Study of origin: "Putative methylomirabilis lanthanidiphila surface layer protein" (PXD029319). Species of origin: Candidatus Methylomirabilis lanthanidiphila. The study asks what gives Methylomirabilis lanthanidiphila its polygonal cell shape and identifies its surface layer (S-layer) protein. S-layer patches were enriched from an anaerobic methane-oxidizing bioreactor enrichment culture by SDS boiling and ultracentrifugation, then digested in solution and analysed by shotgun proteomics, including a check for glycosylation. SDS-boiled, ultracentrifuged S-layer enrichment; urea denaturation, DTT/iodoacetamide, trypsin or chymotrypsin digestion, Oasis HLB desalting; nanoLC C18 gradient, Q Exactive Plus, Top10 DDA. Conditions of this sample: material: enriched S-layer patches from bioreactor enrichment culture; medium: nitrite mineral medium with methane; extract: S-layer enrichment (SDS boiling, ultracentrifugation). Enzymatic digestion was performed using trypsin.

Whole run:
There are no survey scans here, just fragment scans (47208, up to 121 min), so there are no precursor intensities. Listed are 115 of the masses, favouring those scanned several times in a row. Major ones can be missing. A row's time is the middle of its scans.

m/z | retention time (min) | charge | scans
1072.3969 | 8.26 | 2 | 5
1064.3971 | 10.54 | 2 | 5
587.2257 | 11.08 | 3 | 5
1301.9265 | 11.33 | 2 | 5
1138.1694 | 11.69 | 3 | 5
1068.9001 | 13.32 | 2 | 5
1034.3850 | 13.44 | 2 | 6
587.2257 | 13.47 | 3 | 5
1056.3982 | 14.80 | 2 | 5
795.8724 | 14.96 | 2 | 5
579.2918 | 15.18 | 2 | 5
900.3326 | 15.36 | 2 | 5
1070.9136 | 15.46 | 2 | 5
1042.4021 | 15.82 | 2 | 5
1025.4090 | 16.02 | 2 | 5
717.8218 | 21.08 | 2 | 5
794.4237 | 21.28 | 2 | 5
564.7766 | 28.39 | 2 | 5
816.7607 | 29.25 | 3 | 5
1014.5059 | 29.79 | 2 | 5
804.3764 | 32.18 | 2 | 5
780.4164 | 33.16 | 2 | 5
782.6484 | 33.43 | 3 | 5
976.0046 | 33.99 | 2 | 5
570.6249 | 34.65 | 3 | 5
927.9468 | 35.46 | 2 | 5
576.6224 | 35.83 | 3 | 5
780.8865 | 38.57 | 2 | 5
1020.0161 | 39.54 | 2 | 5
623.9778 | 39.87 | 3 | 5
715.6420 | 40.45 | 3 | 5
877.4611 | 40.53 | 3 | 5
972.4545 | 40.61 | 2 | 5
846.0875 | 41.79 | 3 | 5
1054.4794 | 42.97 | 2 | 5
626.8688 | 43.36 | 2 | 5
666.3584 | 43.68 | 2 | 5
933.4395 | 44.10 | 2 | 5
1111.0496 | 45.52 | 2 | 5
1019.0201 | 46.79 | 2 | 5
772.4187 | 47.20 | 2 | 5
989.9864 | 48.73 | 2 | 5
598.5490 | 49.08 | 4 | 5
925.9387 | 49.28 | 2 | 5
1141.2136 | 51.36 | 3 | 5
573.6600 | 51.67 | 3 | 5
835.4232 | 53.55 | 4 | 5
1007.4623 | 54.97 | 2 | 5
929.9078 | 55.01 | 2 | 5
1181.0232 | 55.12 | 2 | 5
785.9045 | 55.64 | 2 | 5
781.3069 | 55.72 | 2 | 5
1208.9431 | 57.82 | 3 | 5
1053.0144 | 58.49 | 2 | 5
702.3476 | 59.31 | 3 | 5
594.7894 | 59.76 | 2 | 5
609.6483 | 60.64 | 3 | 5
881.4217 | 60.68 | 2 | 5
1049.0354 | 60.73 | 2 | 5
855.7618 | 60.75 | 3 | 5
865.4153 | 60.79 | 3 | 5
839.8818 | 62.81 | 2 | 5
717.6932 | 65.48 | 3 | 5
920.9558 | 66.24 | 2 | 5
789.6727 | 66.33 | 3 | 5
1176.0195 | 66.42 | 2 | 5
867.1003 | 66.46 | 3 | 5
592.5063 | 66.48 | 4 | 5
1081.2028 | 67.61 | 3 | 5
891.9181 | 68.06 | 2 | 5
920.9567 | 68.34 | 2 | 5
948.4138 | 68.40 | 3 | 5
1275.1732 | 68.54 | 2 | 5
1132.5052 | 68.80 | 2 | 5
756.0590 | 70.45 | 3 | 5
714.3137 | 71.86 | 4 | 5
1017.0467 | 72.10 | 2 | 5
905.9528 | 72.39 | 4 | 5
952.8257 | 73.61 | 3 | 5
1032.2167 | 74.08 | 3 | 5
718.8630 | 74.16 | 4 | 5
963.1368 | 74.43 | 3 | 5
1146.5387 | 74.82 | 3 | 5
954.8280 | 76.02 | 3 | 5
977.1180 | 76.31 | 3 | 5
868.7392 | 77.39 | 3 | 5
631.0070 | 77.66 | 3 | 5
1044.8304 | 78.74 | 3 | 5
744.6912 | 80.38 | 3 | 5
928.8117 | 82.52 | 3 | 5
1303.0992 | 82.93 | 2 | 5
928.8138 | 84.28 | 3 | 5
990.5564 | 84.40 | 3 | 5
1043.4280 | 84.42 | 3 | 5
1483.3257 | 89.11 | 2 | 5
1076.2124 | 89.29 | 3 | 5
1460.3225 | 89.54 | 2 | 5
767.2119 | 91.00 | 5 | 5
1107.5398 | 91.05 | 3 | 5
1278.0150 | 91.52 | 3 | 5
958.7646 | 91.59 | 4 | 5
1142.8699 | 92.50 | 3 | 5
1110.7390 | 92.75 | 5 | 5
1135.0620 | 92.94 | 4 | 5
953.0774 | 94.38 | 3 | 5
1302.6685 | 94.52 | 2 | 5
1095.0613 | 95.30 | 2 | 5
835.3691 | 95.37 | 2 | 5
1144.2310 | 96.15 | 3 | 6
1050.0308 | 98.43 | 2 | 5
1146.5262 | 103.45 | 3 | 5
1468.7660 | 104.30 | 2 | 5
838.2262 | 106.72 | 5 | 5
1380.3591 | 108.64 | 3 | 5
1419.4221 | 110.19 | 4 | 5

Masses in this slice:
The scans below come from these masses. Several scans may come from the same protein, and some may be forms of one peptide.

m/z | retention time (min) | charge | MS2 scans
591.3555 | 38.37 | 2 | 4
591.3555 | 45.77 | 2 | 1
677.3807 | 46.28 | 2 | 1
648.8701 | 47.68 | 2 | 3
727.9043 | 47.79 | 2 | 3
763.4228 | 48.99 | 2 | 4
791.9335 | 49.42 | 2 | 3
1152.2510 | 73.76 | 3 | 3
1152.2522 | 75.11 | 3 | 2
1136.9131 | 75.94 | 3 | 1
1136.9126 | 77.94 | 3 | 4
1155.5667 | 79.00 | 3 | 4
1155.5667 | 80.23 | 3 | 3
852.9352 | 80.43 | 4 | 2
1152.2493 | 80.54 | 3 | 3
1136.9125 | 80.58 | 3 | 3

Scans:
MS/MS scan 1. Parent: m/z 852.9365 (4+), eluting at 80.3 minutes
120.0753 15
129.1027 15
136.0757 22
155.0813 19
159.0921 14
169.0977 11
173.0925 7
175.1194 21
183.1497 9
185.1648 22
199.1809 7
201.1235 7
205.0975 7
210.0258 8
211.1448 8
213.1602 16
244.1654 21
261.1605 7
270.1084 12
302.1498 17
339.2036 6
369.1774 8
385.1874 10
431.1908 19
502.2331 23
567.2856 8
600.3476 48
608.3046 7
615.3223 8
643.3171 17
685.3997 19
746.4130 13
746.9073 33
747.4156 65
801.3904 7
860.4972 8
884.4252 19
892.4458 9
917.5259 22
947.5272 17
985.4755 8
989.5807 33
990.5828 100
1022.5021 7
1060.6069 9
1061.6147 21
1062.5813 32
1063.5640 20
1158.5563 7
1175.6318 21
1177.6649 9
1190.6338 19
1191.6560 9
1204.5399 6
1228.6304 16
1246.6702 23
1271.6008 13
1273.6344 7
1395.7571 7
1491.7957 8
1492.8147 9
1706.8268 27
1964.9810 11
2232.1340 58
Hits:
1. RSADGGVSAT(-h2o)TTANPGDPLQANVAIDSLFPAASVR (prob. 25%)
2. RSADGGVSATT(-h2o)TANPGDPLQANVAIDSLFPAASVR (prob. 5%)
3. something unlisted (prob. 70%)
Same sequence; the site is what is uncertain.
Annotated peaks, assuming the first: y1+ +R = 175.1194, y6+ = 600.3476, y7+ +F = 747.4156, y8+ +L = 860.4972, y9+ +S = 947.5272, y11+ +ID = 1175.6318, y12+ +A = 1246.6702, b7+ = 643.3171, b9+ +SA = 801.3904, b10+ +T(-h2o) = 884.4252, b11+ +T = 985.4755, b14+ +TAN = 1271.6008, y12-NH3++ = 615.3223, internal-PGD = 270.1084, internal-PLQ = 339.2036, internal-PGDPLQ = 608.3046

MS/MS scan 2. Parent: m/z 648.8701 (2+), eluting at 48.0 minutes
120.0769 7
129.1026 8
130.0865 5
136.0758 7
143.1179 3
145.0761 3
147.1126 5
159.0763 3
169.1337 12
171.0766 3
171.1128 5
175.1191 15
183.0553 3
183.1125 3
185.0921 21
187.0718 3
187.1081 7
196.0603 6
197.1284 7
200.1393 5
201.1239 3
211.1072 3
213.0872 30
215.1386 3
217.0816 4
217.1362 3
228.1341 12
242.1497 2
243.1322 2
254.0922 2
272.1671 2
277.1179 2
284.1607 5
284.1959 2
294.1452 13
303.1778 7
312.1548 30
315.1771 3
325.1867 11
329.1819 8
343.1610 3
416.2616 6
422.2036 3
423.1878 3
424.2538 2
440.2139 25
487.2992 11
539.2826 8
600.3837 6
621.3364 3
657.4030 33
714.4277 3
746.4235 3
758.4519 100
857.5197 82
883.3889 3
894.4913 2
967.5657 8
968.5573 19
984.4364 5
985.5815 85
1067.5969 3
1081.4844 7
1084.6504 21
Hits:
1. DPVQVTGLALGAR (prob. 99%)
Annotated peaks: y1+ +R = 175.1191, y3+ +GA = 303.1778, y4+ +L = 416.2616, y5+ +A = 487.2992, y6+ +L = 600.3837, y7+ +G = 657.4030, y8+ +T = 758.4519, y9+ +V = 857.5197, y10+ +Q = 985.5815, y11+ +V = 1084.6504, b2+ +DP = 213.0872, b3+ +V = 312.1548, b4+ +Q = 440.2139, b5+ +V = 539.2826, y10-H2O+ = 967.5657, y10-NH3+ = 968.5573, b3-H2O+ = 294.1452, b4-H2O+ = 422.2036, b4-NH3+ = 423.1878, a2+ = 185.0921, a3+ = 284.1607, internal-GL-CO = 143.1179, internal-TG = 159.0763, internal-PV-CO = 169.1337, internal-GL = 171.1128, internal-VT-H2O = 183.1125, internal-PV = 197.1284, internal-VQ-CO = 200.1393, internal-VT = 201.1239, internal-VQ = 228.1341, internal-GLA = 242.1497, internal-PVQ = 325.1867, internal-QVT = 329.1819, internal-PVQV = 424.2538

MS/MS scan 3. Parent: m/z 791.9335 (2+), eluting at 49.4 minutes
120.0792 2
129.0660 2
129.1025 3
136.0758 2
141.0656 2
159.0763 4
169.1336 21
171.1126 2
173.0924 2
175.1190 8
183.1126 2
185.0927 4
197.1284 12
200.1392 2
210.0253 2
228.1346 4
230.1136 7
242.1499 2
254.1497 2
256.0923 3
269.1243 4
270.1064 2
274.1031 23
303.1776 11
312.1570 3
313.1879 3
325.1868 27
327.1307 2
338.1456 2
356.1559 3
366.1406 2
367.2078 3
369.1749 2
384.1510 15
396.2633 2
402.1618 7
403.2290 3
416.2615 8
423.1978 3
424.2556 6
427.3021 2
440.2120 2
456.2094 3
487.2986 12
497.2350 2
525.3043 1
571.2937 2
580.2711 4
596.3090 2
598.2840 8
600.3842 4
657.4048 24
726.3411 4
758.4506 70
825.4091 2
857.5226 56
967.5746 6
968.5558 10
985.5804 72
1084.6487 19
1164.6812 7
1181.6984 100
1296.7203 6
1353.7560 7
Compared with scan 2, this peptide measures about 286.13 Da heavier. Recurring here: that scan's y4+, y5+, y6+, y7+, y8+, y9+, y10+ and y11+. Shifted by that mass: scan 2's b3+ to 598.2840 (b7+ here), b4+ to 726.3411 (b8+ here), b5+ to 825.4091 (b9+ here).
Hits:
1. GATGDPVQVTGLALGAR (prob. 99%)
Annotated peaks: y1+ +R = 175.1190, y3+ +GA = 303.1776, y4+ +L = 416.2615, y5+ +A = 487.2986, y6+ +L = 600.3842, y7+ +G = 657.4048, y8+ +T = 758.4506, y9+ +V = 857.5226, y10+ +Q = 985.5804, y11+ +V = 1084.6487, y12+ +P = 1181.6984, y13+ +D = 1296.7203, y14+ +G = 1353.7560, b2+ +GA = 129.0660, b3+ +T = 230.1136, b5+ +GD = 402.1618, b7+ +PV = 598.2840, b8+ +Q = 726.3411, b9+ +V = 825.4091, y10-H2O+ = 967.5746, y10-NH3+ = 968.5558, y12-NH3+ = 1164.6812, b4-H2O+ = 269.1243, b5-H2O+ = 384.1510, b7-H2O+ = 580.2711, internal-TG-H2O = 141.0656, internal-TG = 159.0763, internal-PV-CO = 169.1336, internal-GL = 171.1126, internal-AT = 173.0924, internal-PV = 197.1284, internal-VQ-CO = 200.1392, internal-VQ = 228.1346, internal-GLA = 242.1499, internal-TGD-H2O = 256.0923, internal-GDP = 270.1064, internal-TGD = 274.1031, internal-DPV = 312.1570, internal-ALGA = 313.1879, internal-PVQ = 325.1868, internal-GDPV = 369.1749, internal-PVQV = 424.2556, internal-DPVQ = 440.2120, internal-PVQVT = 525.3043

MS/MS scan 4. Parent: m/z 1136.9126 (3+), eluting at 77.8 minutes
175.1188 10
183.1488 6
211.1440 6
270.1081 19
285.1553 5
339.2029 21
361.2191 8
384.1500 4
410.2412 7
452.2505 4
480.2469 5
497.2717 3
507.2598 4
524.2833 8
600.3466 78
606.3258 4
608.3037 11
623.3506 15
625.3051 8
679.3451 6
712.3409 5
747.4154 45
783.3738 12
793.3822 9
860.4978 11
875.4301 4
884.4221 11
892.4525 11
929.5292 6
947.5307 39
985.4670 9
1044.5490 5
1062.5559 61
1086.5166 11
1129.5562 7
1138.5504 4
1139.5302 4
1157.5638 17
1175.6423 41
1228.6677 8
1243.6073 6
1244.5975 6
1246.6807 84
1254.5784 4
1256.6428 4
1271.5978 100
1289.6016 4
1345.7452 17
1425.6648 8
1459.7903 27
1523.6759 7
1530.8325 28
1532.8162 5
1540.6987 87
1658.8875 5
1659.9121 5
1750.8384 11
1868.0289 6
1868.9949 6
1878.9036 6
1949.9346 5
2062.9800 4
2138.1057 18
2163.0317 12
Hits:
1. RS(-h2o)ADGGVSATTTANPGDPLQANVAIDSLFPAASVR (prob. 40%)
2. RSAD(-h2o)GGVSATTTANPGDPLQANVAIDSLFPAASVR (prob. 40%)
3. RSADGGVS(-h2o)ATTTANPGDPLQANVAIDSLFPAASVR (prob. 5%)
4. something unlisted (prob. 15%)
Same sequence; the site is what is uncertain.
Annotated peaks, assuming the first: y1+ +R = 175.1188, y3+ +SV = 361.2191, y6+ +PAA = 600.3466, y7+ +F = 747.4154, y8+ +L = 860.4978, y9+ +S = 947.5307, y10+ +D = 1062.5559, y11+ +I = 1175.6423, y12+ +A = 1246.6807, y13+ +V = 1345.7452, y14+ +N = 1459.7903, y15+ +A = 1530.8325, y16+ +Q = 1658.8875, y21+ = 2138.1057, b7+ = 625.3051, b8+ +S = 712.3409, b9+ +A = 783.3738, b10+ +T = 884.4221, b11+ +T = 985.4670, b12+ +T = 1086.5166, b13+ +A = 1157.5638, b14+ +N = 1271.5978, b16+ +PG = 1425.6648, b17+ +D = 1540.6987, b19+ +PL = 1750.8384, b20+ +Q = 1878.9036, b21+ +A = 1949.9346, b23+ +NV = 2163.0317, y10-H2O+ = 1044.5490, y12-H2O+ = 1228.6677, b14-NH3+ = 1254.5784, b17-NH3+ = 1523.6759, a13+ = 1129.5562, a14+ = 1243.6073, internal-PL-CO = 183.1488, internal-PL = 211.1440, internal-PGD = 270.1081, internal-ANV = 285.1553, internal-PLQ = 339.2029, internal-NPGD = 384.1500, internal-PLQA = 410.2412, internal-PGDPL = 480.2469, internal-PLQAN = 524.2833, internal-PGDPLQ = 608.3037, internal-PLQANV = 623.3506

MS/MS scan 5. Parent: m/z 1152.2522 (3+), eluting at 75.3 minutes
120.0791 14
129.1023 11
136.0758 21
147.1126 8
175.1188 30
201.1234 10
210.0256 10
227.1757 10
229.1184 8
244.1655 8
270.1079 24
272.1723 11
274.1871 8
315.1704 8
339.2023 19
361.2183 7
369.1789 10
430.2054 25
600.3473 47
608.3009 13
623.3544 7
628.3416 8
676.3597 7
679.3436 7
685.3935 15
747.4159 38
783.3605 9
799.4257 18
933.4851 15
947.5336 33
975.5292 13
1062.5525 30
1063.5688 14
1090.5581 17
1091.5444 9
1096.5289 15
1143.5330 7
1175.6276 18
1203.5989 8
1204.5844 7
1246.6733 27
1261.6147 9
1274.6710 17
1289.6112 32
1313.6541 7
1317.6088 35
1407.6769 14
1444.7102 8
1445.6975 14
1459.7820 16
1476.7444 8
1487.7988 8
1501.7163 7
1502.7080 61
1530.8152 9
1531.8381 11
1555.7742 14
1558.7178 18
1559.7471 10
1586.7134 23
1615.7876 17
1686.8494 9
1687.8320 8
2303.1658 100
Hits:
1. RSADGGVS(fo)ATTTANPGDPLQANVAIDSLFPAASVR (prob. 10%)
2. RSADGGVSAT(fo)TTANPGDPLQANVAIDSLFPAASVR (prob. 10%)
3. RSADGGVSATT(fo)TANPGDPLQANVAIDSLFPAASVR (prob. 10%)
4. RSADGGVSATTT(fo)ANPGDPLQANVAIDSLFPAASVR (prob. 10%)
5. something unlisted (prob. 60%)
Same sequence; the site is what is uncertain.
Annotated peaks, assuming the first: y1+ +R = 175.1188, y2+ +V = 274.1871, y3+ +S = 361.2183, y6+ +PAA = 600.3473, y7+ +F = 747.4159, y9+ +SL = 947.5336, y10+ +D = 1062.5525, y11+ +I = 1175.6276, y12+ +A = 1246.6733, y14+ +NV = 1459.7820, y15+ +A = 1530.8152, y26++ = 1313.6541, b4+ = 430.2054, b14+ = 1317.6088, b17+ +PGD = 1586.7134, b30++ = 1476.7444, b23-NH3++ = 1096.5289, b27-NH3++ = 1289.6112, a17+ = 1558.7178, internal-PGD = 270.1079, internal-PLQ = 339.2023, internal-PGDPLQ = 608.3009, internal-PLQANV = 623.3544, imm F = 120.0791

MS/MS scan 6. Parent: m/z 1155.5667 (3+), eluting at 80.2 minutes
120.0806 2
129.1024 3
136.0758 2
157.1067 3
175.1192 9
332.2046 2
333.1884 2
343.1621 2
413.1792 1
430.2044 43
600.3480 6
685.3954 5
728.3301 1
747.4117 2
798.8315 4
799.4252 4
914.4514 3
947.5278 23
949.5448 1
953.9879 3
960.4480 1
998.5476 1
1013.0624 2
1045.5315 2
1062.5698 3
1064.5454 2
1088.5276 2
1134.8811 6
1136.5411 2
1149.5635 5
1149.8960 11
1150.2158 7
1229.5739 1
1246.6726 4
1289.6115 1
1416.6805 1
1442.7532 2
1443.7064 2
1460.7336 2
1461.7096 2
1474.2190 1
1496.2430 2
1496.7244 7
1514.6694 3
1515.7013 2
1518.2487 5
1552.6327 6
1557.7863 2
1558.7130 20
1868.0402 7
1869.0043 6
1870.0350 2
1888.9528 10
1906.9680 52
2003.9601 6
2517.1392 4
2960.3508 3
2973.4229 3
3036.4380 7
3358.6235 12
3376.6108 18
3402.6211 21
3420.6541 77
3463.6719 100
Hits:
1. RSADGGVSATTTANPGDPLQANVAIDSLFPAASVR with a calcium ion in place of two protons (+37.947 Da); the site is not settled (prob. 40%)
2. something unlisted (prob. 60%)
Annotated peaks: y1+ +R = 175.1192, y6+ = 600.3480, y7+ +F = 747.4117, y9+ +SL = 947.5278, y10+ +D = 1062.5698, y12+ +AI = 1246.6726, y18+ = 1869.0043, y21++ +PGD(ca) = 1088.5276, y31++ = 1518.2487, b4+ = 430.2044, b14+ = 1289.6115, b16+ +PG = 1443.7064, b17++ +D(ca) = 798.8315, y1-H2O+ = 157.1067, y10-NH3+ = 1045.5315, y14-NH3+ = 1442.7532, y19-H2O+ = 2003.9601, y22-H2O++ = 1136.5411, b4-NH3+ = 413.1792, prec-H2O+++ = 1149.5635, prec-NH3+++ = 1149.8960, imm F = 120.0806

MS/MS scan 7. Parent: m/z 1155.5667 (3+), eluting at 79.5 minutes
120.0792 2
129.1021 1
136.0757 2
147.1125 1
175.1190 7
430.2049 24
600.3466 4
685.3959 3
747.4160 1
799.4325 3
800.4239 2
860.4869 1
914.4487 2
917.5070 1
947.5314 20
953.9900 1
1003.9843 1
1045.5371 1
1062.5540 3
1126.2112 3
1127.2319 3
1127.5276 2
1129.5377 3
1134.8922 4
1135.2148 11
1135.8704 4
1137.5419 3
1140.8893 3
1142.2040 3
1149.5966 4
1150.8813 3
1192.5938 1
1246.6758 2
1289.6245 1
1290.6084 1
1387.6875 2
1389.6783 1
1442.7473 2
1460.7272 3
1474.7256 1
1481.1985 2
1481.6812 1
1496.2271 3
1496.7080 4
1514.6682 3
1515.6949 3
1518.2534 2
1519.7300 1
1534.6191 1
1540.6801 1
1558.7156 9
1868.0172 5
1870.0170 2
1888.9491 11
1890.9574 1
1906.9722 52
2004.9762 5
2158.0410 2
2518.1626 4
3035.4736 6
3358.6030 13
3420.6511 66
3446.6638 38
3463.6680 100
Hits: unidentified

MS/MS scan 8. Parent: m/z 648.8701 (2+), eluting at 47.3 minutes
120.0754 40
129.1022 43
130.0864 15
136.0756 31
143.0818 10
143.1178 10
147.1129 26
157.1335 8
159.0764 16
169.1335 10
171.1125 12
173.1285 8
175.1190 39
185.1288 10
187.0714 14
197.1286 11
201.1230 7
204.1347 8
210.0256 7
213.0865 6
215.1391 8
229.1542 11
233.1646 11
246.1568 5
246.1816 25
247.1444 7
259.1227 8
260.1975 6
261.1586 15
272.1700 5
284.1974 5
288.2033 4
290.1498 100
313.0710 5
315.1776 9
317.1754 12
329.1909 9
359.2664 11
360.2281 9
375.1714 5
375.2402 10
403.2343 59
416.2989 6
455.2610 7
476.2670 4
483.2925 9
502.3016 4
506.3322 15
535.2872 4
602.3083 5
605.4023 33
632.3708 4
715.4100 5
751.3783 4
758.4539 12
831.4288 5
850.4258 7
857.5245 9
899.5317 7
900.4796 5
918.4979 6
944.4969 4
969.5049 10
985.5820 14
Hits:
1. DVPQVGDILRGK (prob. 75%)
2. something unlisted (prob. 25%)
Annotated peaks: y1+ +K = 147.1129, y2+ +G = 204.1347, y7+ = 758.4539, y8+ +V = 857.5245, y9+ +Q = 985.5820, y1-H2O+ = 129.1022, y1-NH3+ = 130.0864

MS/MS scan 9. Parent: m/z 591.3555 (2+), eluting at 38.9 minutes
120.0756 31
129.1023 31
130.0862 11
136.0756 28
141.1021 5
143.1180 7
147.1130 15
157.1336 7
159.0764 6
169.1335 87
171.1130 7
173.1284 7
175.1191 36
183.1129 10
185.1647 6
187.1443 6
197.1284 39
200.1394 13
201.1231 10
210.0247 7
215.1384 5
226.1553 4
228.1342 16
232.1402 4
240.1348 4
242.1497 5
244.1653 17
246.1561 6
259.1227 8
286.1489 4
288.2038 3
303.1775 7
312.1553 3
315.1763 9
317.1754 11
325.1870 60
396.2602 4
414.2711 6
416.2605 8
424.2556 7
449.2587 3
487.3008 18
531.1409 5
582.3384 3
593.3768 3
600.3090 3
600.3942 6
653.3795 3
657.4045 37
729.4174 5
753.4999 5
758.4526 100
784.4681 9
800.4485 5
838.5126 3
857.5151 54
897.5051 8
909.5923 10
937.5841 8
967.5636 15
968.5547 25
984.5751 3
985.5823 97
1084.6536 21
Against scan 2, the neutral mass is about 115.03 Da lighter. Recurring here: scan 2's y3+, y4+, y5+, y7+, y8+, y9+, y10+ and y11+. Moved by the same mass: that scan's b3+ to 197.1284 (b2+ here), b4+ to 325.1870 (b3+ here), b5+ to 424.2556 (b4+ here).
Hits:
1. PVQVTGLALGAR (prob. 99%)
Annotated peaks: y1+ +R = 175.1191, y2+ +A = 246.1561, y3+ +G = 303.1775, y4+ +L = 416.2605, y5+ +A = 487.3008, y7+ +GL = 657.4045, y8+ +T = 758.4526, y9+ +V = 857.5151, y10+ +Q = 985.5823, y11+ +V = 1084.6536, b2+ +PV = 197.1284, b3+ +Q = 325.1870, b4+ +V = 424.2556, y3-NH3+ = 286.1489, y10-H2O+ = 967.5636, y10-NH3+ = 968.5547, a2+ = 169.1335, a4+ = 396.2602, internal-GL-CO = 143.1180, internal-TG = 159.0764, internal-GL = 171.1130, internal-VT-CO = 173.1284, internal-VT-H2O = 183.1129, internal-VQ-CO = 200.1394, internal-VT = 201.1231, internal-VQ = 228.1342, internal-GLA = 242.1497

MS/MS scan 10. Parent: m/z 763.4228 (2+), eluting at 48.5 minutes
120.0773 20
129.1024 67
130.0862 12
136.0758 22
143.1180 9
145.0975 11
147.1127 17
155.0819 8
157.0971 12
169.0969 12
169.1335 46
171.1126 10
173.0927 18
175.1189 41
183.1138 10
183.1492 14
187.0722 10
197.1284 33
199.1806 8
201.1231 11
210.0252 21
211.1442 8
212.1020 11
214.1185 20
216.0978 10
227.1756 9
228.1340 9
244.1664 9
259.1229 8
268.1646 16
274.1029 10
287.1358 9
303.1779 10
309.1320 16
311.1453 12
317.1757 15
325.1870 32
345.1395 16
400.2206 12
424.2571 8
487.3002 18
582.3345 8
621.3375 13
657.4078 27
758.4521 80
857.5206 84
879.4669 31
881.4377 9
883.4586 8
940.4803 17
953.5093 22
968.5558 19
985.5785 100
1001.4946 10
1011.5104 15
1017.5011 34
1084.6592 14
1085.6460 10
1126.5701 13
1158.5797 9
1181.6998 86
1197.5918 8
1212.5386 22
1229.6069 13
Against scan 3, the neutral mass is about 57.02 Da lighter. The peaks in common include scan 3's y1+, y3+, y5+, y7+, y8+, y9+, y10+ and y12+. Moved by the same mass: that scan's b3+ to 173.0927 (b2+ here), b5+ to 345.1395 (b4+ here).
Hits:
1. ATGDPVQVTGLALGAR (prob. 99%)
Annotated peaks: y1+ +R = 175.1189, y3+ +GA = 303.1779, y5+ +AL = 487.3002, y7+ +GL = 657.4078, y8+ +T = 758.4521, y9+ +V = 857.5206, y10+ +Q = 985.5785, y12+ +PV = 1181.6998, b2+ +AT = 173.0927, b4+ +GD = 345.1395, y10-NH3+ = 968.5558, b2-H2O+ = 155.0819, b3-H2O+ = 212.1020, a2+ = 145.0975, internal-GL-CO = 143.1180, internal-PV-CO = 169.1335, internal-GL = 171.1126, internal-VT-H2O = 183.1138, internal-PV = 197.1284, internal-VT = 201.1231, internal-VQ = 228.1340, internal-TGD = 274.1029, internal-PVQ = 325.1870, internal-PVQV = 424.2571

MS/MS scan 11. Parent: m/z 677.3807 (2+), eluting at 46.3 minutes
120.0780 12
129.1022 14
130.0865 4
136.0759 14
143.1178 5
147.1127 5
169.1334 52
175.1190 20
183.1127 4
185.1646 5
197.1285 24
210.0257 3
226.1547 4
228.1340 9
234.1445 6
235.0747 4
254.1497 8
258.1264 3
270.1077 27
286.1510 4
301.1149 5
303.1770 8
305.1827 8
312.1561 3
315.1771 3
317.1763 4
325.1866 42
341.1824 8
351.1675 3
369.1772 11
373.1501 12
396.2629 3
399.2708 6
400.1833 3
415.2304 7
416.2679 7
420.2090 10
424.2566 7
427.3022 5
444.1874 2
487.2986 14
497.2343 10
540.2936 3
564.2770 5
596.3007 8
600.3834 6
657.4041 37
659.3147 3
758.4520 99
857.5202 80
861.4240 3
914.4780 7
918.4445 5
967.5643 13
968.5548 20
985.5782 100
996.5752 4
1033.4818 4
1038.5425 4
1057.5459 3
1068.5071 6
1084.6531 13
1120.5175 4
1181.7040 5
Compared with scan 2, the neutral mass is about 57.02 Da heavier. Shared peaks include scan 2's y3+, y5+, y6+, y7+, y8+, y9+, y10+ and y11+. Shifted by that mass: that scan's b2+ to 270.1077 (b3+ here), b3+ to 369.1772 (b4+ here), b4+ to 497.2343 (b5+ here), b5+ to 596.3007 (b6+ here).
Hits:
1. GDPVQVTGLALGAR (prob. 99%)
Annotated peaks: y1+ +R = 175.1190, y3+ +GA = 303.1770, y5+ +AL = 487.2986, y6+ +L = 600.3834, y7+ +G = 657.4041, y8+ +T = 758.4520, y9+ +V = 857.5202, y10+ +Q = 985.5782, y11+ +V = 1084.6531, y12+ +P = 1181.7040, b3+ +GDP = 270.1077, b4+ +V = 369.1772, b5+ +Q = 497.2343, b6+ +V = 596.3007, y3-NH3+ = 286.1510, y10-H2O+ = 967.5643, y10-NH3+ = 968.5548, b4-H2O+ = 351.1675, a4+ = 341.1824, internal-PV-CO = 169.1334, internal-PV = 197.1285, internal-VQ = 228.1340, internal-DPV = 312.1561, internal-PVQ = 325.1866, internal-PVQV = 424.2566

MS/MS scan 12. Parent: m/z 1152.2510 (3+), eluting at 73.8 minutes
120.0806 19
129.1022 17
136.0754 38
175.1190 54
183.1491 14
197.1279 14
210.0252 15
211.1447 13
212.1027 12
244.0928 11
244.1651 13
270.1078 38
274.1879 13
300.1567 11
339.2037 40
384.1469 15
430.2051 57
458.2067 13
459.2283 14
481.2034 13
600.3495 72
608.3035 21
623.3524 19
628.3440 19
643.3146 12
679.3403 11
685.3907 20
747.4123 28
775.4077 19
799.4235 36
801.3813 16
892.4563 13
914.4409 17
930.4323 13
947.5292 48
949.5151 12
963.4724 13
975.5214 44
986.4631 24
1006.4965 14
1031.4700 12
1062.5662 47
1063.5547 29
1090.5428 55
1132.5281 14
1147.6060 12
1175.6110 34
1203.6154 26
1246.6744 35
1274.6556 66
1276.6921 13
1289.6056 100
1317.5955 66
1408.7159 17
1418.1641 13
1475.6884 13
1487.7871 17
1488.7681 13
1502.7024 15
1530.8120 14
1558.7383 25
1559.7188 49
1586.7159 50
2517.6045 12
Hits:
1. RSADGGVSAT(fo)TTANPGDPLQANVAIDSLFPAASVR (prob. 35%)
2. something unlisted (prob. 65%)
Annotated peaks: y1+ +R = 175.1190, y2+ +V = 274.1879, y6+ = 600.3495, y7+ +F = 747.4123, y9+ +SL = 947.5292, y10+ +D = 1062.5662, y12+ +AI = 1246.6744, y15+ +ANV = 1530.8120, b4+ = 430.2051, b7+ +GGV = 643.3146, b9+ +SA = 801.3813, b10+ +T(fo) = 930.4323, b11+ +T = 1031.4700, b12+ +T = 1132.5281, b14+ +AN = 1317.5955, b17+ +PGD = 1586.7159, y24-H2O++ = 1203.6154, b27-NH3++ = 1289.6056, internal-PL-CO = 183.1491, internal-PL = 211.1447, internal-NP = 212.1027, internal-ADG = 244.0928, internal-PGD = 270.1078, internal-AID = 300.1567, internal-PLQ = 339.2037, internal-PGDPLQ = 608.3035, internal-PLQANV = 623.3524, imm F = 120.0806

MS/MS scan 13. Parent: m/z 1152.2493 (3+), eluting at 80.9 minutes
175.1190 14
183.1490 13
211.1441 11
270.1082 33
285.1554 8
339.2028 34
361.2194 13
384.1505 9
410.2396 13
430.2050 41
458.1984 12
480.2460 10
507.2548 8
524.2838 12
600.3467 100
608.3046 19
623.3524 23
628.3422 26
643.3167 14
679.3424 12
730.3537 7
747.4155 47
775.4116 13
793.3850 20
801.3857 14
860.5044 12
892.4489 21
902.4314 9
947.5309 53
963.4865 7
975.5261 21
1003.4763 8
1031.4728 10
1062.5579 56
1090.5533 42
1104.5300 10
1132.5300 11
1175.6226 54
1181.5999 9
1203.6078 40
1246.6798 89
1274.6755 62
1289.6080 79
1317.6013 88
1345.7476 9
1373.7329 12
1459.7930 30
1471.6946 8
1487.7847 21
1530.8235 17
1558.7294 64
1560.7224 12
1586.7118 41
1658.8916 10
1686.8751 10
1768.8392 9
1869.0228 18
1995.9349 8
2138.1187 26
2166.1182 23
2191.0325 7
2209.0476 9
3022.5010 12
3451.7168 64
Hits:
1. RSADGGVSATT(fo)TANPGDPLQANVAIDSLFPAASVR (prob. 45%)
2. RSADGGVSATTT(fo)ANPGDPLQANVAIDSLFPAASVR (prob. 35%)
3. something unlisted (prob. 20%)
Same sequence; the site is what is uncertain.
Annotated peaks, assuming the first: y1+ +R = 175.1190, y3+ +SV = 361.2194, y6+ +PAA = 600.3467, y7+ +F = 747.4155, y8+ +L = 860.5044, y9+ +S = 947.5309, y10+ +D = 1062.5579, y12+ +AI = 1246.6798, y13+ +V = 1345.7476, y14+ +N = 1459.7930, y15+ +A = 1530.8235, y16+ +Q = 1658.8916, y18+ +PL = 1869.0228, y21+ +PGD = 2138.1187, b4+ = 430.2050, b7+ +GGV = 643.3167, b8+ +S = 730.3537, b9+ +A = 801.3857, b10+ +T = 902.4314, b11+ +T(fo) = 1031.4728, b12+ +T = 1132.5300, b14+ +AN = 1317.6013, b17+ +PGD = 1586.7118, b21+ = 1995.9349, b23+ +NV = 2209.0476, b23-H2O+ = 2191.0325, b27-NH3++ = 1289.6080, a11+ = 1003.4763, a12+ = 1104.5300, internal-PL-CO = 183.1490, internal-PL = 211.1441, internal-PGD = 270.1082, internal-ANV = 285.1554, internal-PLQ = 339.2028, internal-NPGD = 384.1505, internal-PLQA = 410.2396, internal-PGDPL = 480.2460, internal-PLQAN = 524.2838, internal-PGDPLQ = 608.3046, internal-PLQANV = 623.3524

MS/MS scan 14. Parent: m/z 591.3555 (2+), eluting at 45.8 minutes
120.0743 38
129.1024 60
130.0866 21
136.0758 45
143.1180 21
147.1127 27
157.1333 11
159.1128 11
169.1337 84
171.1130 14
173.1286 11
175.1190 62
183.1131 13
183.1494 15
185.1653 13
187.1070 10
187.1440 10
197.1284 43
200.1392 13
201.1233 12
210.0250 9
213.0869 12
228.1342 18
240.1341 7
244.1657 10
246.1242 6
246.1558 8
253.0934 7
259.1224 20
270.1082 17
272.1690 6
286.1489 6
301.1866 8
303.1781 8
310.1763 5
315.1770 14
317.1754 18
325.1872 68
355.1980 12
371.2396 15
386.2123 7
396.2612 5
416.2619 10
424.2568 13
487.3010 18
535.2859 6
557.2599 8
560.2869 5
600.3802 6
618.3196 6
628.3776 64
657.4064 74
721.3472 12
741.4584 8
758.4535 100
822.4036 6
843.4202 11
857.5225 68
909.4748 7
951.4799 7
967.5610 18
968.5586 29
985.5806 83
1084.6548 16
Same precursor as scan 9, but 7 min later. Shared peaks include that scan's y3+, y4+, y5+, y7+, y8+, y9+, y10+ and y11+.
Hits:
1. PVQVTGLALGAR (prob. 99%)
Annotated peaks: y1+ +R = 175.1190, y2+ +A = 246.1558, y3+ +G = 303.1781, y4+ +L = 416.2619, y5+ +A = 487.3010, y6+ +L = 600.3802, y7+ +G = 657.4064, y8+ +T = 758.4535, y9+ +V = 857.5225, y10+ +Q = 985.5806, y11+ +V = 1084.6548, b2+ +PV = 197.1284, b3+ +Q = 325.1872, b4+ +V = 424.2568, y3-NH3+ = 286.1489, y10-H2O+ = 967.5610, y10-NH3+ = 968.5586, a2+ = 169.1337, a4+ = 396.2612, internal-GL-CO = 143.1180, internal-GL = 171.1130, internal-VT-CO = 173.1286, internal-VT-H2O = 183.1131, internal-VQ-CO = 200.1392, internal-VT = 201.1233, internal-VQ = 228.1342

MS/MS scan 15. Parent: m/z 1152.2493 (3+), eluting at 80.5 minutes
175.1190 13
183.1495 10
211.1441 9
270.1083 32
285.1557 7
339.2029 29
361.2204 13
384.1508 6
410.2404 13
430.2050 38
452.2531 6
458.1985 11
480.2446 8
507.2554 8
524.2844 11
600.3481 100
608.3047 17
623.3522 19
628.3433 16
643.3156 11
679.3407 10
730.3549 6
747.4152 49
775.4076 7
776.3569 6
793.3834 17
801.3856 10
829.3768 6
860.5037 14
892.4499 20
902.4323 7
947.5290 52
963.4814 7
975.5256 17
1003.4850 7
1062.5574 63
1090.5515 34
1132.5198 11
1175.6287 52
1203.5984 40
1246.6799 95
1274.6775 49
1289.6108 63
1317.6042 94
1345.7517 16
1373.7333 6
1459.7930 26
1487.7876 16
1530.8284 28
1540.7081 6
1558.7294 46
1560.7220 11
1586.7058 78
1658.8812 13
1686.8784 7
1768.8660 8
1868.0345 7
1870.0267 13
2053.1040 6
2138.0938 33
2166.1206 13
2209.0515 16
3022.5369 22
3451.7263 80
Hits:
1. RSADGGVSATTT(fo)ANPGDPLQANVAIDSLFPAASVR (prob. 80%)
2. RSADGGVSATT(fo)TANPGDPLQANVAIDSLFPAASVR (prob. 10%)
3. something unlisted (prob. 10%)
Same sequence; the site is what is uncertain.
Annotated peaks, assuming the first: y1+ +R = 175.1190, y3+ +SV = 361.2204, y6+ +PAA = 600.3481, y7+ +F = 747.4152, y8+ +L = 860.5037, y9+ +S = 947.5290, y10+ +D = 1062.5574, y12+ +AI = 1246.6799, y13+ +V = 1345.7517, y14+ +N = 1459.7930, y15+ +A = 1530.8284, y16+ +Q = 1658.8812, b4+ = 430.2050, b7+ +GGV = 643.3156, b8+ +S = 730.3549, b9+ +A = 801.3856, b10+ +T = 902.4323, b11+ +T = 1003.4850, b12+ +T(fo) = 1132.5198, b14+ +AN = 1317.6042, b17+ +PGD = 1586.7058, b23+ = 2209.0515, b27-NH3++ = 1289.6108, internal-PL-CO = 183.1495, internal-PL = 211.1441, internal-PGD = 270.1083, internal-ANV = 285.1557, internal-PLQ = 339.2029, internal-NPGD = 384.1508, internal-PLQA = 410.2404, internal-PGDPL = 480.2446, internal-PLQAN = 524.2844, internal-PGDPLQ = 608.3047, internal-PLQANV = 623.3522

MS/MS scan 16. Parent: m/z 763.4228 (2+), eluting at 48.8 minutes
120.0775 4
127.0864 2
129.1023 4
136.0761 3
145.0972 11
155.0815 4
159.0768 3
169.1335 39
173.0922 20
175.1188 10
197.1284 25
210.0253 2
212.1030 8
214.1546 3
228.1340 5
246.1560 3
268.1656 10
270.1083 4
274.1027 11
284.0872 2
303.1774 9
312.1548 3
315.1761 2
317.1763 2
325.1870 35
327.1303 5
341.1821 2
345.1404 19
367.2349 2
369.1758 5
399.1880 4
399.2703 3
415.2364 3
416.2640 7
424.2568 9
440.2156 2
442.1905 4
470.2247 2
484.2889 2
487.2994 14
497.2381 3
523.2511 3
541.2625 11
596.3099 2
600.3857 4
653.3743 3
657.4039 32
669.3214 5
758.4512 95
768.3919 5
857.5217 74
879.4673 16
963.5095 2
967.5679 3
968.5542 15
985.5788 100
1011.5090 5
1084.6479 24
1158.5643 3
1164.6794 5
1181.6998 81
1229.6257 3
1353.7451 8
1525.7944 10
Same precursor as scan 10 and at about the same time. Shared peaks include that scan's y1+, y3+, y5+, y7+, y8+, y9+, y10+ and y12+.
Hits:
1. ATGDPVQVTGLALGAR (prob. 99%)
Annotated peaks: y1+ +R = 175.1188, y2+ +A = 246.1560, y3+ +G = 303.1774, y4+ +L = 416.2640, y5+ +A = 487.2994, y6+ +L = 600.3857, y7+ +G = 657.4039, y8+ +T = 758.4512, y9+ +V = 857.5217, y10+ +Q = 985.5788, y11+ +V = 1084.6479, y12+ +P = 1181.6998, y14+ +GD = 1353.7451, b2+ +AT = 173.0922, b4+ +GD = 345.1404, b5+ +P = 442.1905, b6+ +V = 541.2625, b7+ +Q = 669.3214, b8+ +V = 768.3919, y10-H2O+ = 967.5679, y10-NH3+ = 968.5542, y10-H2O++ = 484.2889, y12-NH3+ = 1164.6794, b2-H2O+ = 155.0815, b3-H2O+ = 212.1030, b4-H2O+ = 327.1303, b6-H2O+ = 523.2511, a2+ = 145.0972, internal-TG = 159.0768, internal-PV-CO = 169.1335, internal-PV = 197.1284, internal-VQ = 228.1340, internal-GDP = 270.1083, internal-TGD = 274.1027, internal-DPV = 312.1548, internal-PVQ = 325.1870, internal-GDPV = 369.1758, internal-PVQV = 424.2568, internal-DPVQ = 440.2156

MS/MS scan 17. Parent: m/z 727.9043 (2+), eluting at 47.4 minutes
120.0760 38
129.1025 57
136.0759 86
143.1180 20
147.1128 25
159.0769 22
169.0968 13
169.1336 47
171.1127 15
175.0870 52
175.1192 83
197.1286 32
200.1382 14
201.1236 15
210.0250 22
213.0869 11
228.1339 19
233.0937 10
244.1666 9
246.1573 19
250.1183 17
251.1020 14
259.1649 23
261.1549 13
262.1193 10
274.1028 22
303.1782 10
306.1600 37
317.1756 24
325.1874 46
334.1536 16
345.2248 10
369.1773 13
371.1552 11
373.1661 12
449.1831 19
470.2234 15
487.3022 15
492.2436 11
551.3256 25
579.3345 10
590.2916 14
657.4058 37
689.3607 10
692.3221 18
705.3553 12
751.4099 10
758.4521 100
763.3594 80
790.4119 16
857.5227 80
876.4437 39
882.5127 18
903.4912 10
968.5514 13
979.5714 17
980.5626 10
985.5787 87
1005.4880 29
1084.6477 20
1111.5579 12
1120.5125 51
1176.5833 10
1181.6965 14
Against scan 10, the neutral mass is about 71.04 Da lighter. Recurring here: scan 10's y1+, y3+, y5+, y7+, y8+, y9+, y10+ and y12+. Shifted by that mass: scan 10's b4+ to 274.1028 (b3+ here).
Hits:
1. TGDPVQVTGLALGAR (prob. 99%)
Annotated peaks: y1+ +R = 175.1192, y2+ +A = 246.1573, y3+ +G = 303.1782, y5+ +AL = 487.3022, y7+ +GL = 657.4058, y8+ +T = 758.4521, y9+ +V = 857.5227, y10+ +Q = 985.5787, y11+ +V = 1084.6477, y12+ +P = 1181.6965, b2+ +TG = 159.0769, b3+ +D = 274.1028, b4+ +P = 371.1552, b5+ +V = 470.2234, y10-NH3+ = 968.5514, internal-PVQ = 325.1874, internal-GDPV = 369.1773

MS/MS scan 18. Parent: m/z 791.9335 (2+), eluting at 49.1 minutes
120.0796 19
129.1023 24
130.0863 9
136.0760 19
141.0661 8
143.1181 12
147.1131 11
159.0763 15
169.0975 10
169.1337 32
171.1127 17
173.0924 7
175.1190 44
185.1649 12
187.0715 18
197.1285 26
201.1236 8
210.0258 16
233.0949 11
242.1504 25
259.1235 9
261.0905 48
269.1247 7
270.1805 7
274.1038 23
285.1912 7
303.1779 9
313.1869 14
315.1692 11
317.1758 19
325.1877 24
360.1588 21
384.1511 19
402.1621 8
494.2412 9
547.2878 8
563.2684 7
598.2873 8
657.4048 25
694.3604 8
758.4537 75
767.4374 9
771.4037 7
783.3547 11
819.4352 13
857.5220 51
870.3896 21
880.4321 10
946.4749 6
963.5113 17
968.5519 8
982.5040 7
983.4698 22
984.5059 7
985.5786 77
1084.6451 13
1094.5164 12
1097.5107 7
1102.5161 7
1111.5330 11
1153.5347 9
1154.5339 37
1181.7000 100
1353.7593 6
Same precursor as scan 3 and at about the same time. Recurring here: that scan's y3+, y7+, y8+, y9+, y10+, y11+, y12+ and y14+.
Hits:
1. GATGDPVQVTGLALGAR (prob. 99%)
Annotated peaks: y1+ +R = 175.1190, y3+ +GA = 303.1779, y7+ = 657.4048, y8+ +T = 758.4537, y9+ +V = 857.5220, y10+ +Q = 985.5786, y11+ +V = 1084.6451, y12+ +P = 1181.7000, y14+ +GD = 1353.7593, b5+ = 402.1621, b7+ +PV = 598.2873, y10-NH3+ = 968.5519, b4-H2O+ = 269.1247, b5-H2O+ = 384.1511, internal-TG-H2O = 141.0661, internal-GL-CO = 143.1181, internal-TG = 159.0763, internal-PV-CO = 169.1337, internal-GL = 171.1127, internal-AT = 173.0924, internal-PV = 197.1285, internal-VT = 201.1236, internal-GLA = 242.1504, internal-TGD = 274.1038, internal-ALGA = 313.1869, internal-PVQ = 325.1877

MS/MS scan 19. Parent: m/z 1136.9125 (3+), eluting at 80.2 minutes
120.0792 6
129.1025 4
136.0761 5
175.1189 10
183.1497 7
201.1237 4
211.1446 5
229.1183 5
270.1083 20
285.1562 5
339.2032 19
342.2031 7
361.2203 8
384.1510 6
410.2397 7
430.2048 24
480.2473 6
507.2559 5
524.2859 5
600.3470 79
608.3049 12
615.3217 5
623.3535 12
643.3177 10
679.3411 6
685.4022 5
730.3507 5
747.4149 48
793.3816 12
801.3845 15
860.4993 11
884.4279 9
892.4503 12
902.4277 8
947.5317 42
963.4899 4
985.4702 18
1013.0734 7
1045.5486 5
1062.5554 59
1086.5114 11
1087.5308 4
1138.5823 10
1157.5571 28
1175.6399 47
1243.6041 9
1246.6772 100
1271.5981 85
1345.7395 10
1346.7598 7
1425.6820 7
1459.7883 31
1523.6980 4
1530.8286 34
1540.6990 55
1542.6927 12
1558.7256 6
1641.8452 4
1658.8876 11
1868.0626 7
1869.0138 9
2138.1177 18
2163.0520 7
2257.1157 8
Hits:
1. RSADGGVSATT(-h2o)TANPGDPLQANVAIDSLFPAASVR (prob. 55%)
2. RSADGGVSATTT(-h2o)ANPGDPLQANVAIDSLFPAASVR (prob. 20%)
3. RSADGGVSAT(-h2o)TTANPGDPLQANVAIDSLFPAASVR (prob. 15%)
Same sequence; the site is what is uncertain.
Annotated peaks, assuming the first: y1+ +R = 175.1189, y3+ +SV = 361.2203, y6+ +PAA = 600.3470, y7+ +F = 747.4149, y8+ +L = 860.4993, y9+ +S = 947.5317, y10+ +D = 1062.5554, y11+ +I = 1175.6399, y12+ +A = 1246.6772, y13+ +V = 1345.7395, y14+ +N = 1459.7883, y15+ +A = 1530.8286, y16+ +Q = 1658.8876, y18+ +PL = 1869.0138, y21+ +PGD = 2138.1177, b4+ = 430.2048, b7+ +GGV = 643.3177, b8+ +S = 730.3507, b9+ +A = 801.3845, b10+ +T = 902.4277, b11+ +T(-h2o) = 985.4702, b12+ +T = 1086.5114, b13+ +A = 1157.5571, b14+ +N = 1271.5981, b16+ +PG = 1425.6820, b17+ +D = 1540.6990, b23+ = 2163.0520, y16-NH3+ = 1641.8452, b10-H2O+ = 884.4279, a7+ = 615.3217, a14+ = 1243.6041, internal-PL-CO = 183.1497, internal-SL = 201.1237, internal-PL = 211.1446, internal-ID = 229.1183, internal-PGD = 270.1083, internal-ANV = 285.1562, internal-PLQ = 339.2032, internal-NPGD = 384.1510, internal-PLQA = 410.2397, internal-PGDPL = 480.2473, internal-PLQAN = 524.2859, internal-PGDPLQ = 608.3049, internal-PLQANV = 623.3535, imm F = 120.0792

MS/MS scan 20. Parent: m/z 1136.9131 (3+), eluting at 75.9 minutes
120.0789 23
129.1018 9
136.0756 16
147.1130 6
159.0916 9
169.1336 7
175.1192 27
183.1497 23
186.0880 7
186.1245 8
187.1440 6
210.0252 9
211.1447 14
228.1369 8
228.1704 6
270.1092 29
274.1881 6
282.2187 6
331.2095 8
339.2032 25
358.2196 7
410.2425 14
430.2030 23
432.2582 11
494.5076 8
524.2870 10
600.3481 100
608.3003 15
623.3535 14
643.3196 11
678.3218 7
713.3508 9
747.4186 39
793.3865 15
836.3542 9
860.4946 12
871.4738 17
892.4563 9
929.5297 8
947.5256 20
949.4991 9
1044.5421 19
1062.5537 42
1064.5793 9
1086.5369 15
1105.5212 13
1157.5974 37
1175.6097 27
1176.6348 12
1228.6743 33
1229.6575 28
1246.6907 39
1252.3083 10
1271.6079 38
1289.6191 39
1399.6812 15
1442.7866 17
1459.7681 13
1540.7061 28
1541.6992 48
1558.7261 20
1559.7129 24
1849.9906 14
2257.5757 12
Hits: unknown

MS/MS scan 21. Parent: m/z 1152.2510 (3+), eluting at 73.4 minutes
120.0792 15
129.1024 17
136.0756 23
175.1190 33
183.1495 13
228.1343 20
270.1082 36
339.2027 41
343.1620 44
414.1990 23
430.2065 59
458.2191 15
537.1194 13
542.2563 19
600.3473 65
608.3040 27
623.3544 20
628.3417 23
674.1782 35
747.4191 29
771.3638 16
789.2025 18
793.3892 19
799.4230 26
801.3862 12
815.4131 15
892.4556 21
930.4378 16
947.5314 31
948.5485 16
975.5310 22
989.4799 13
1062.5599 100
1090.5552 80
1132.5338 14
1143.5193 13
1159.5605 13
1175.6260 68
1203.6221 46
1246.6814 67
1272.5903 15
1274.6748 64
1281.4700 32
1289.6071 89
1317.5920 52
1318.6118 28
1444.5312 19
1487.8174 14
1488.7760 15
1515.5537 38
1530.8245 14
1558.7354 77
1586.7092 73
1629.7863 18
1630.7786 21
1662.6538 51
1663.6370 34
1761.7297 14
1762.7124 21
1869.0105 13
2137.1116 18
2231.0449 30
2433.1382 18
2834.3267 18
Hits:
1. RSADGGVSAT(fo)TTANPGDPLQANVAIDSLFPAASVR (prob. 30%)
2. something unlisted (prob. 70%)
Annotated peaks: y1+ +R = 175.1190, y6+ = 600.3473, y7+ +F = 747.4191, y9+ +SL = 947.5314, y10+ +D = 1062.5599, y11+ +I = 1175.6260, y12+ +A = 1246.6814, y15+ +ANV = 1530.8245, y18+ +PLQ = 1869.0105, b4+ = 430.2065, b9+ = 801.3862, b10+ +T(fo) = 930.4378, b12+ +TT = 1132.5338, b14+ +AN = 1317.5920, b17+ +PGD = 1586.7092, y24-H2O++ = 1203.6221, b21-H2O++ = 989.4799, b27-NH3++ = 1289.6071, internal-PGD = 270.1082, internal-PLQ = 339.2027, internal-PGDPLQ = 608.3040, internal-PLQANV = 623.3544, imm F = 120.0792

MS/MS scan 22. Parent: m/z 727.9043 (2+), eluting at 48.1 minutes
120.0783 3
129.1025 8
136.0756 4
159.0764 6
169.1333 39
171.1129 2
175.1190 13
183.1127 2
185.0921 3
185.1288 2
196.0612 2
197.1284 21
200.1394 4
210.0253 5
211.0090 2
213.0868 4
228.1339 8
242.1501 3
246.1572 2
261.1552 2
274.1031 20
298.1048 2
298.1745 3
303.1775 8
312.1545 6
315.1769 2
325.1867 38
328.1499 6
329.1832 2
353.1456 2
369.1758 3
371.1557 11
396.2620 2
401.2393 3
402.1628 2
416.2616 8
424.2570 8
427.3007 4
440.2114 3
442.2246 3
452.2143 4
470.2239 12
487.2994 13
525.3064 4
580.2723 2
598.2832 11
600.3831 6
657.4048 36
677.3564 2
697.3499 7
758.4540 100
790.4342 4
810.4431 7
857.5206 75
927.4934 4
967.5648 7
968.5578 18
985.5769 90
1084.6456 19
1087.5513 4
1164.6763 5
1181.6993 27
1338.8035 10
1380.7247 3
The same precursor as scan 17. Shared peaks include that scan's y3+, y5+, y7+, y8+, y9+, y10+, y11+ and y12+.
Hits:
1. TGDPVQVTGLALGAR (prob. 99%)
Annotated peaks: y1+ +R = 175.1190, y2+ +A = 246.1572, y3+ +G = 303.1775, y4+ +L = 416.2616, y5+ +A = 487.2994, y6+ +L = 600.3831, y7+ +G = 657.4048, y8+ +T = 758.4540, y9+ +V = 857.5206, y10+ +Q = 985.5769, y11+ +V = 1084.6456, y12+ +P = 1181.6993, b2+ +TG = 159.0764, b3+ +D = 274.1031, b4+ +P = 371.1557, b5+ +V = 470.2239, b6+ +Q = 598.2832, b7+ +V = 697.3499, y10-H2O+ = 967.5648, y10-NH3+ = 968.5578, y12-NH3+ = 1164.6763, b4-H2O+ = 353.1456, b5-H2O+ = 452.2143, b6-H2O+ = 580.2723, internal-PV-CO = 169.1333, internal-GL = 171.1129, internal-DP-CO = 185.0921, internal-LA = 185.1288, internal-PV = 197.1284, internal-VQ-CO = 200.1394, internal-DP = 213.0868, internal-VQ = 228.1339, internal-GLA = 242.1501, internal-DPV = 312.1545, internal-PVQ = 325.1867, internal-QVT = 329.1832, internal-GDPV = 369.1758, internal-PVQV = 424.2570, internal-DPVQ = 440.2114, internal-PVQVT = 525.3064

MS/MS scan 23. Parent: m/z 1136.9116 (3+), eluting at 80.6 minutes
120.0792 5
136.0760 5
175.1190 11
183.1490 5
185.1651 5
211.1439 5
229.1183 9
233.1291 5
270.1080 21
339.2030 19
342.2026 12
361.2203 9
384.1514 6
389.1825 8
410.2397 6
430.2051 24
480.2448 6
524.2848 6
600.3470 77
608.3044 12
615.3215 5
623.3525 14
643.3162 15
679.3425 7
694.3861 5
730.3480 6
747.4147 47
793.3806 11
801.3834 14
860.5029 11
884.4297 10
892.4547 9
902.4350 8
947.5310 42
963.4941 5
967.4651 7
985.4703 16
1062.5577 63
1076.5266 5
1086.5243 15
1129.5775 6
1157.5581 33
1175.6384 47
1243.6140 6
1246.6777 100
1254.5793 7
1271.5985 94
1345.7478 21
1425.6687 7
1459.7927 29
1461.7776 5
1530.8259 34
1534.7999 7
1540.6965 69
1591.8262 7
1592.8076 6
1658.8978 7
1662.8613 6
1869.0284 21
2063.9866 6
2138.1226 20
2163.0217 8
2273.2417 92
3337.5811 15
Hits:
1. RSADGGVSATT(-h2o)TANPGDPLQANVAIDSLFPAASVR (prob. 75%)
2. RSADGGVSAT(-h2o)TTANPGDPLQANVAIDSLFPAASVR (prob. 10%)
3. RSADGGVSATTT(-h2o)ANPGDPLQANVAIDSLFPAASVR (prob. 5%)
Same sequence; the site is what is uncertain.
Annotated peaks, assuming the first: y1+ +R = 175.1190, y3+ +SV = 361.2203, y6+ +PAA = 600.3470, y7+ +F = 747.4147, y8+ +L = 860.5029, y9+ +S = 947.5310, y10+ +D = 1062.5577, y11+ +I = 1175.6384, y12+ +A = 1246.6777, y13+ +V = 1345.7478, y14+ +N = 1459.7927, y15+ +A = 1530.8259, y16+ +Q = 1658.8978, y18+ +PL = 1869.0284, y21+ +PGD = 2138.1226, b4+ = 430.2051, b7+ +GGV = 643.3162, b8+ +S = 730.3480, b9+ +A = 801.3834, b10+ +T = 902.4350, b11+ +T(-h2o) = 985.4703, b12+ +T = 1086.5243, b13+ +A = 1157.5581, b14+ +N = 1271.5985, b16+ +PG = 1425.6687, b17+ +D = 1540.6965, b22+ = 2063.9866, b10-H2O+ = 884.4297, b11-H2O+ = 967.4651, b14-NH3+ = 1254.5793, a7+ = 615.3215, internal-PL-CO = 183.1490, internal-PL = 211.1439, internal-ID = 229.1183, internal-PGD = 270.1080, internal-PLQ = 339.2030, internal-NPGD = 384.1514, internal-PLQA = 410.2397, internal-PGDPL = 480.2448, internal-PLQAN = 524.2848, internal-PGDPLQ = 608.3044, internal-PLQANV = 623.3525, imm F = 120.0792

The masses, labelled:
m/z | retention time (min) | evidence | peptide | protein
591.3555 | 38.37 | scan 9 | PVQVTGLALGAR | IPTL-CTERM protein sorting domain-containing protein (A0A564ZIL9)
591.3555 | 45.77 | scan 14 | PVQVTGLALGAR | IPTL-CTERM protein sorting domain-containing protein (A0A564ZIL9)
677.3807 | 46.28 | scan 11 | GDPVQVTGLALGAR | IPTL-CTERM protein sorting domain-containing protein (A0A564ZIL9)
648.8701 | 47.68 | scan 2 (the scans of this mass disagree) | DPVQVTGLALGAR | IPTL-CTERM protein sorting domain-containing protein (A0A564ZIL9)
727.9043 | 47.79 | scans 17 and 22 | TGDPVQVTGLALGAR | IPTL-CTERM protein sorting domain-containing protein (A0A564ZIL9)
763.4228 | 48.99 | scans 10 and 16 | ATGDPVQVTGLALGAR | IPTL-CTERM protein sorting domain-containing protein (A0A564ZIL9)
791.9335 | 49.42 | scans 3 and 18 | GATGDPVQVTGLALGAR | IPTL-CTERM protein sorting domain-containing protein (A0A564ZIL9)
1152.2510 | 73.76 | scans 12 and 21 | RSADGGVSAT(fo)TTANPGDPLQANVAIDSLFPAASVR (only a guess) | IPTL-CTERM protein sorting domain-containing protein (A0A564ZIL9), if the peptide is right
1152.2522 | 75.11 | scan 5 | RSADGGVS(fo)ATTTANPGDPLQANVAIDSLFPAASVR (only a guess) | IPTL-CTERM protein sorting domain-containing protein (A0A564ZIL9), if the peptide is right
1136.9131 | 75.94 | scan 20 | unassigned | -
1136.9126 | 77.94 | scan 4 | RS(-h2o)ADGGVSATTTANPGDPLQANVAIDSLFPAASVR (site uncertain) | IPTL-CTERM protein sorting domain-containing protein (A0A564ZIL9)
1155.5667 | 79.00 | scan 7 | unassigned | -
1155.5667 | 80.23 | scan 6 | RSADGGVSATTTANPGDPLQANVAIDSLFPAASVR with a calcium ion in place of two protons (+37.947 Da); the site is not settled (only a guess) | IPTL-CTERM protein sorting domain-containing protein (A0A564ZIL9), if the peptide is right
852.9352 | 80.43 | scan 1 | RSADGGVSAT(-h2o)TTANPGDPLQANVAIDSLFPAASVR (only a guess) | IPTL-CTERM protein sorting domain-containing protein (A0A564ZIL9), if the peptide is right
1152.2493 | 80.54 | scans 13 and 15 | RSADGGVSATTT(fo)ANPGDPLQANVAIDSLFPAASVR (site uncertain) | IPTL-CTERM protein sorting domain-containing protein (A0A564ZIL9)
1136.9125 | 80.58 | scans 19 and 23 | RSADGGVSATT(-h2o)TANPGDPLQANVAIDSLFPAASVR (site uncertain) | IPTL-CTERM protein sorting domain-containing protein (A0A564ZIL9)

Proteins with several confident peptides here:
- Scans 2, 3, 4, 9, 10, 11, 14, 15, 16, 17, 18, 19, 22 and 23: 7 peptides of IPTL-CTERM protein sorting domain-containing protein (MELA_00855, A0A564ZIL9). These scans cover residues 56-107 of its 316 residues. Scans 1, 5, 6, 12, 13 and 21 may belong here too.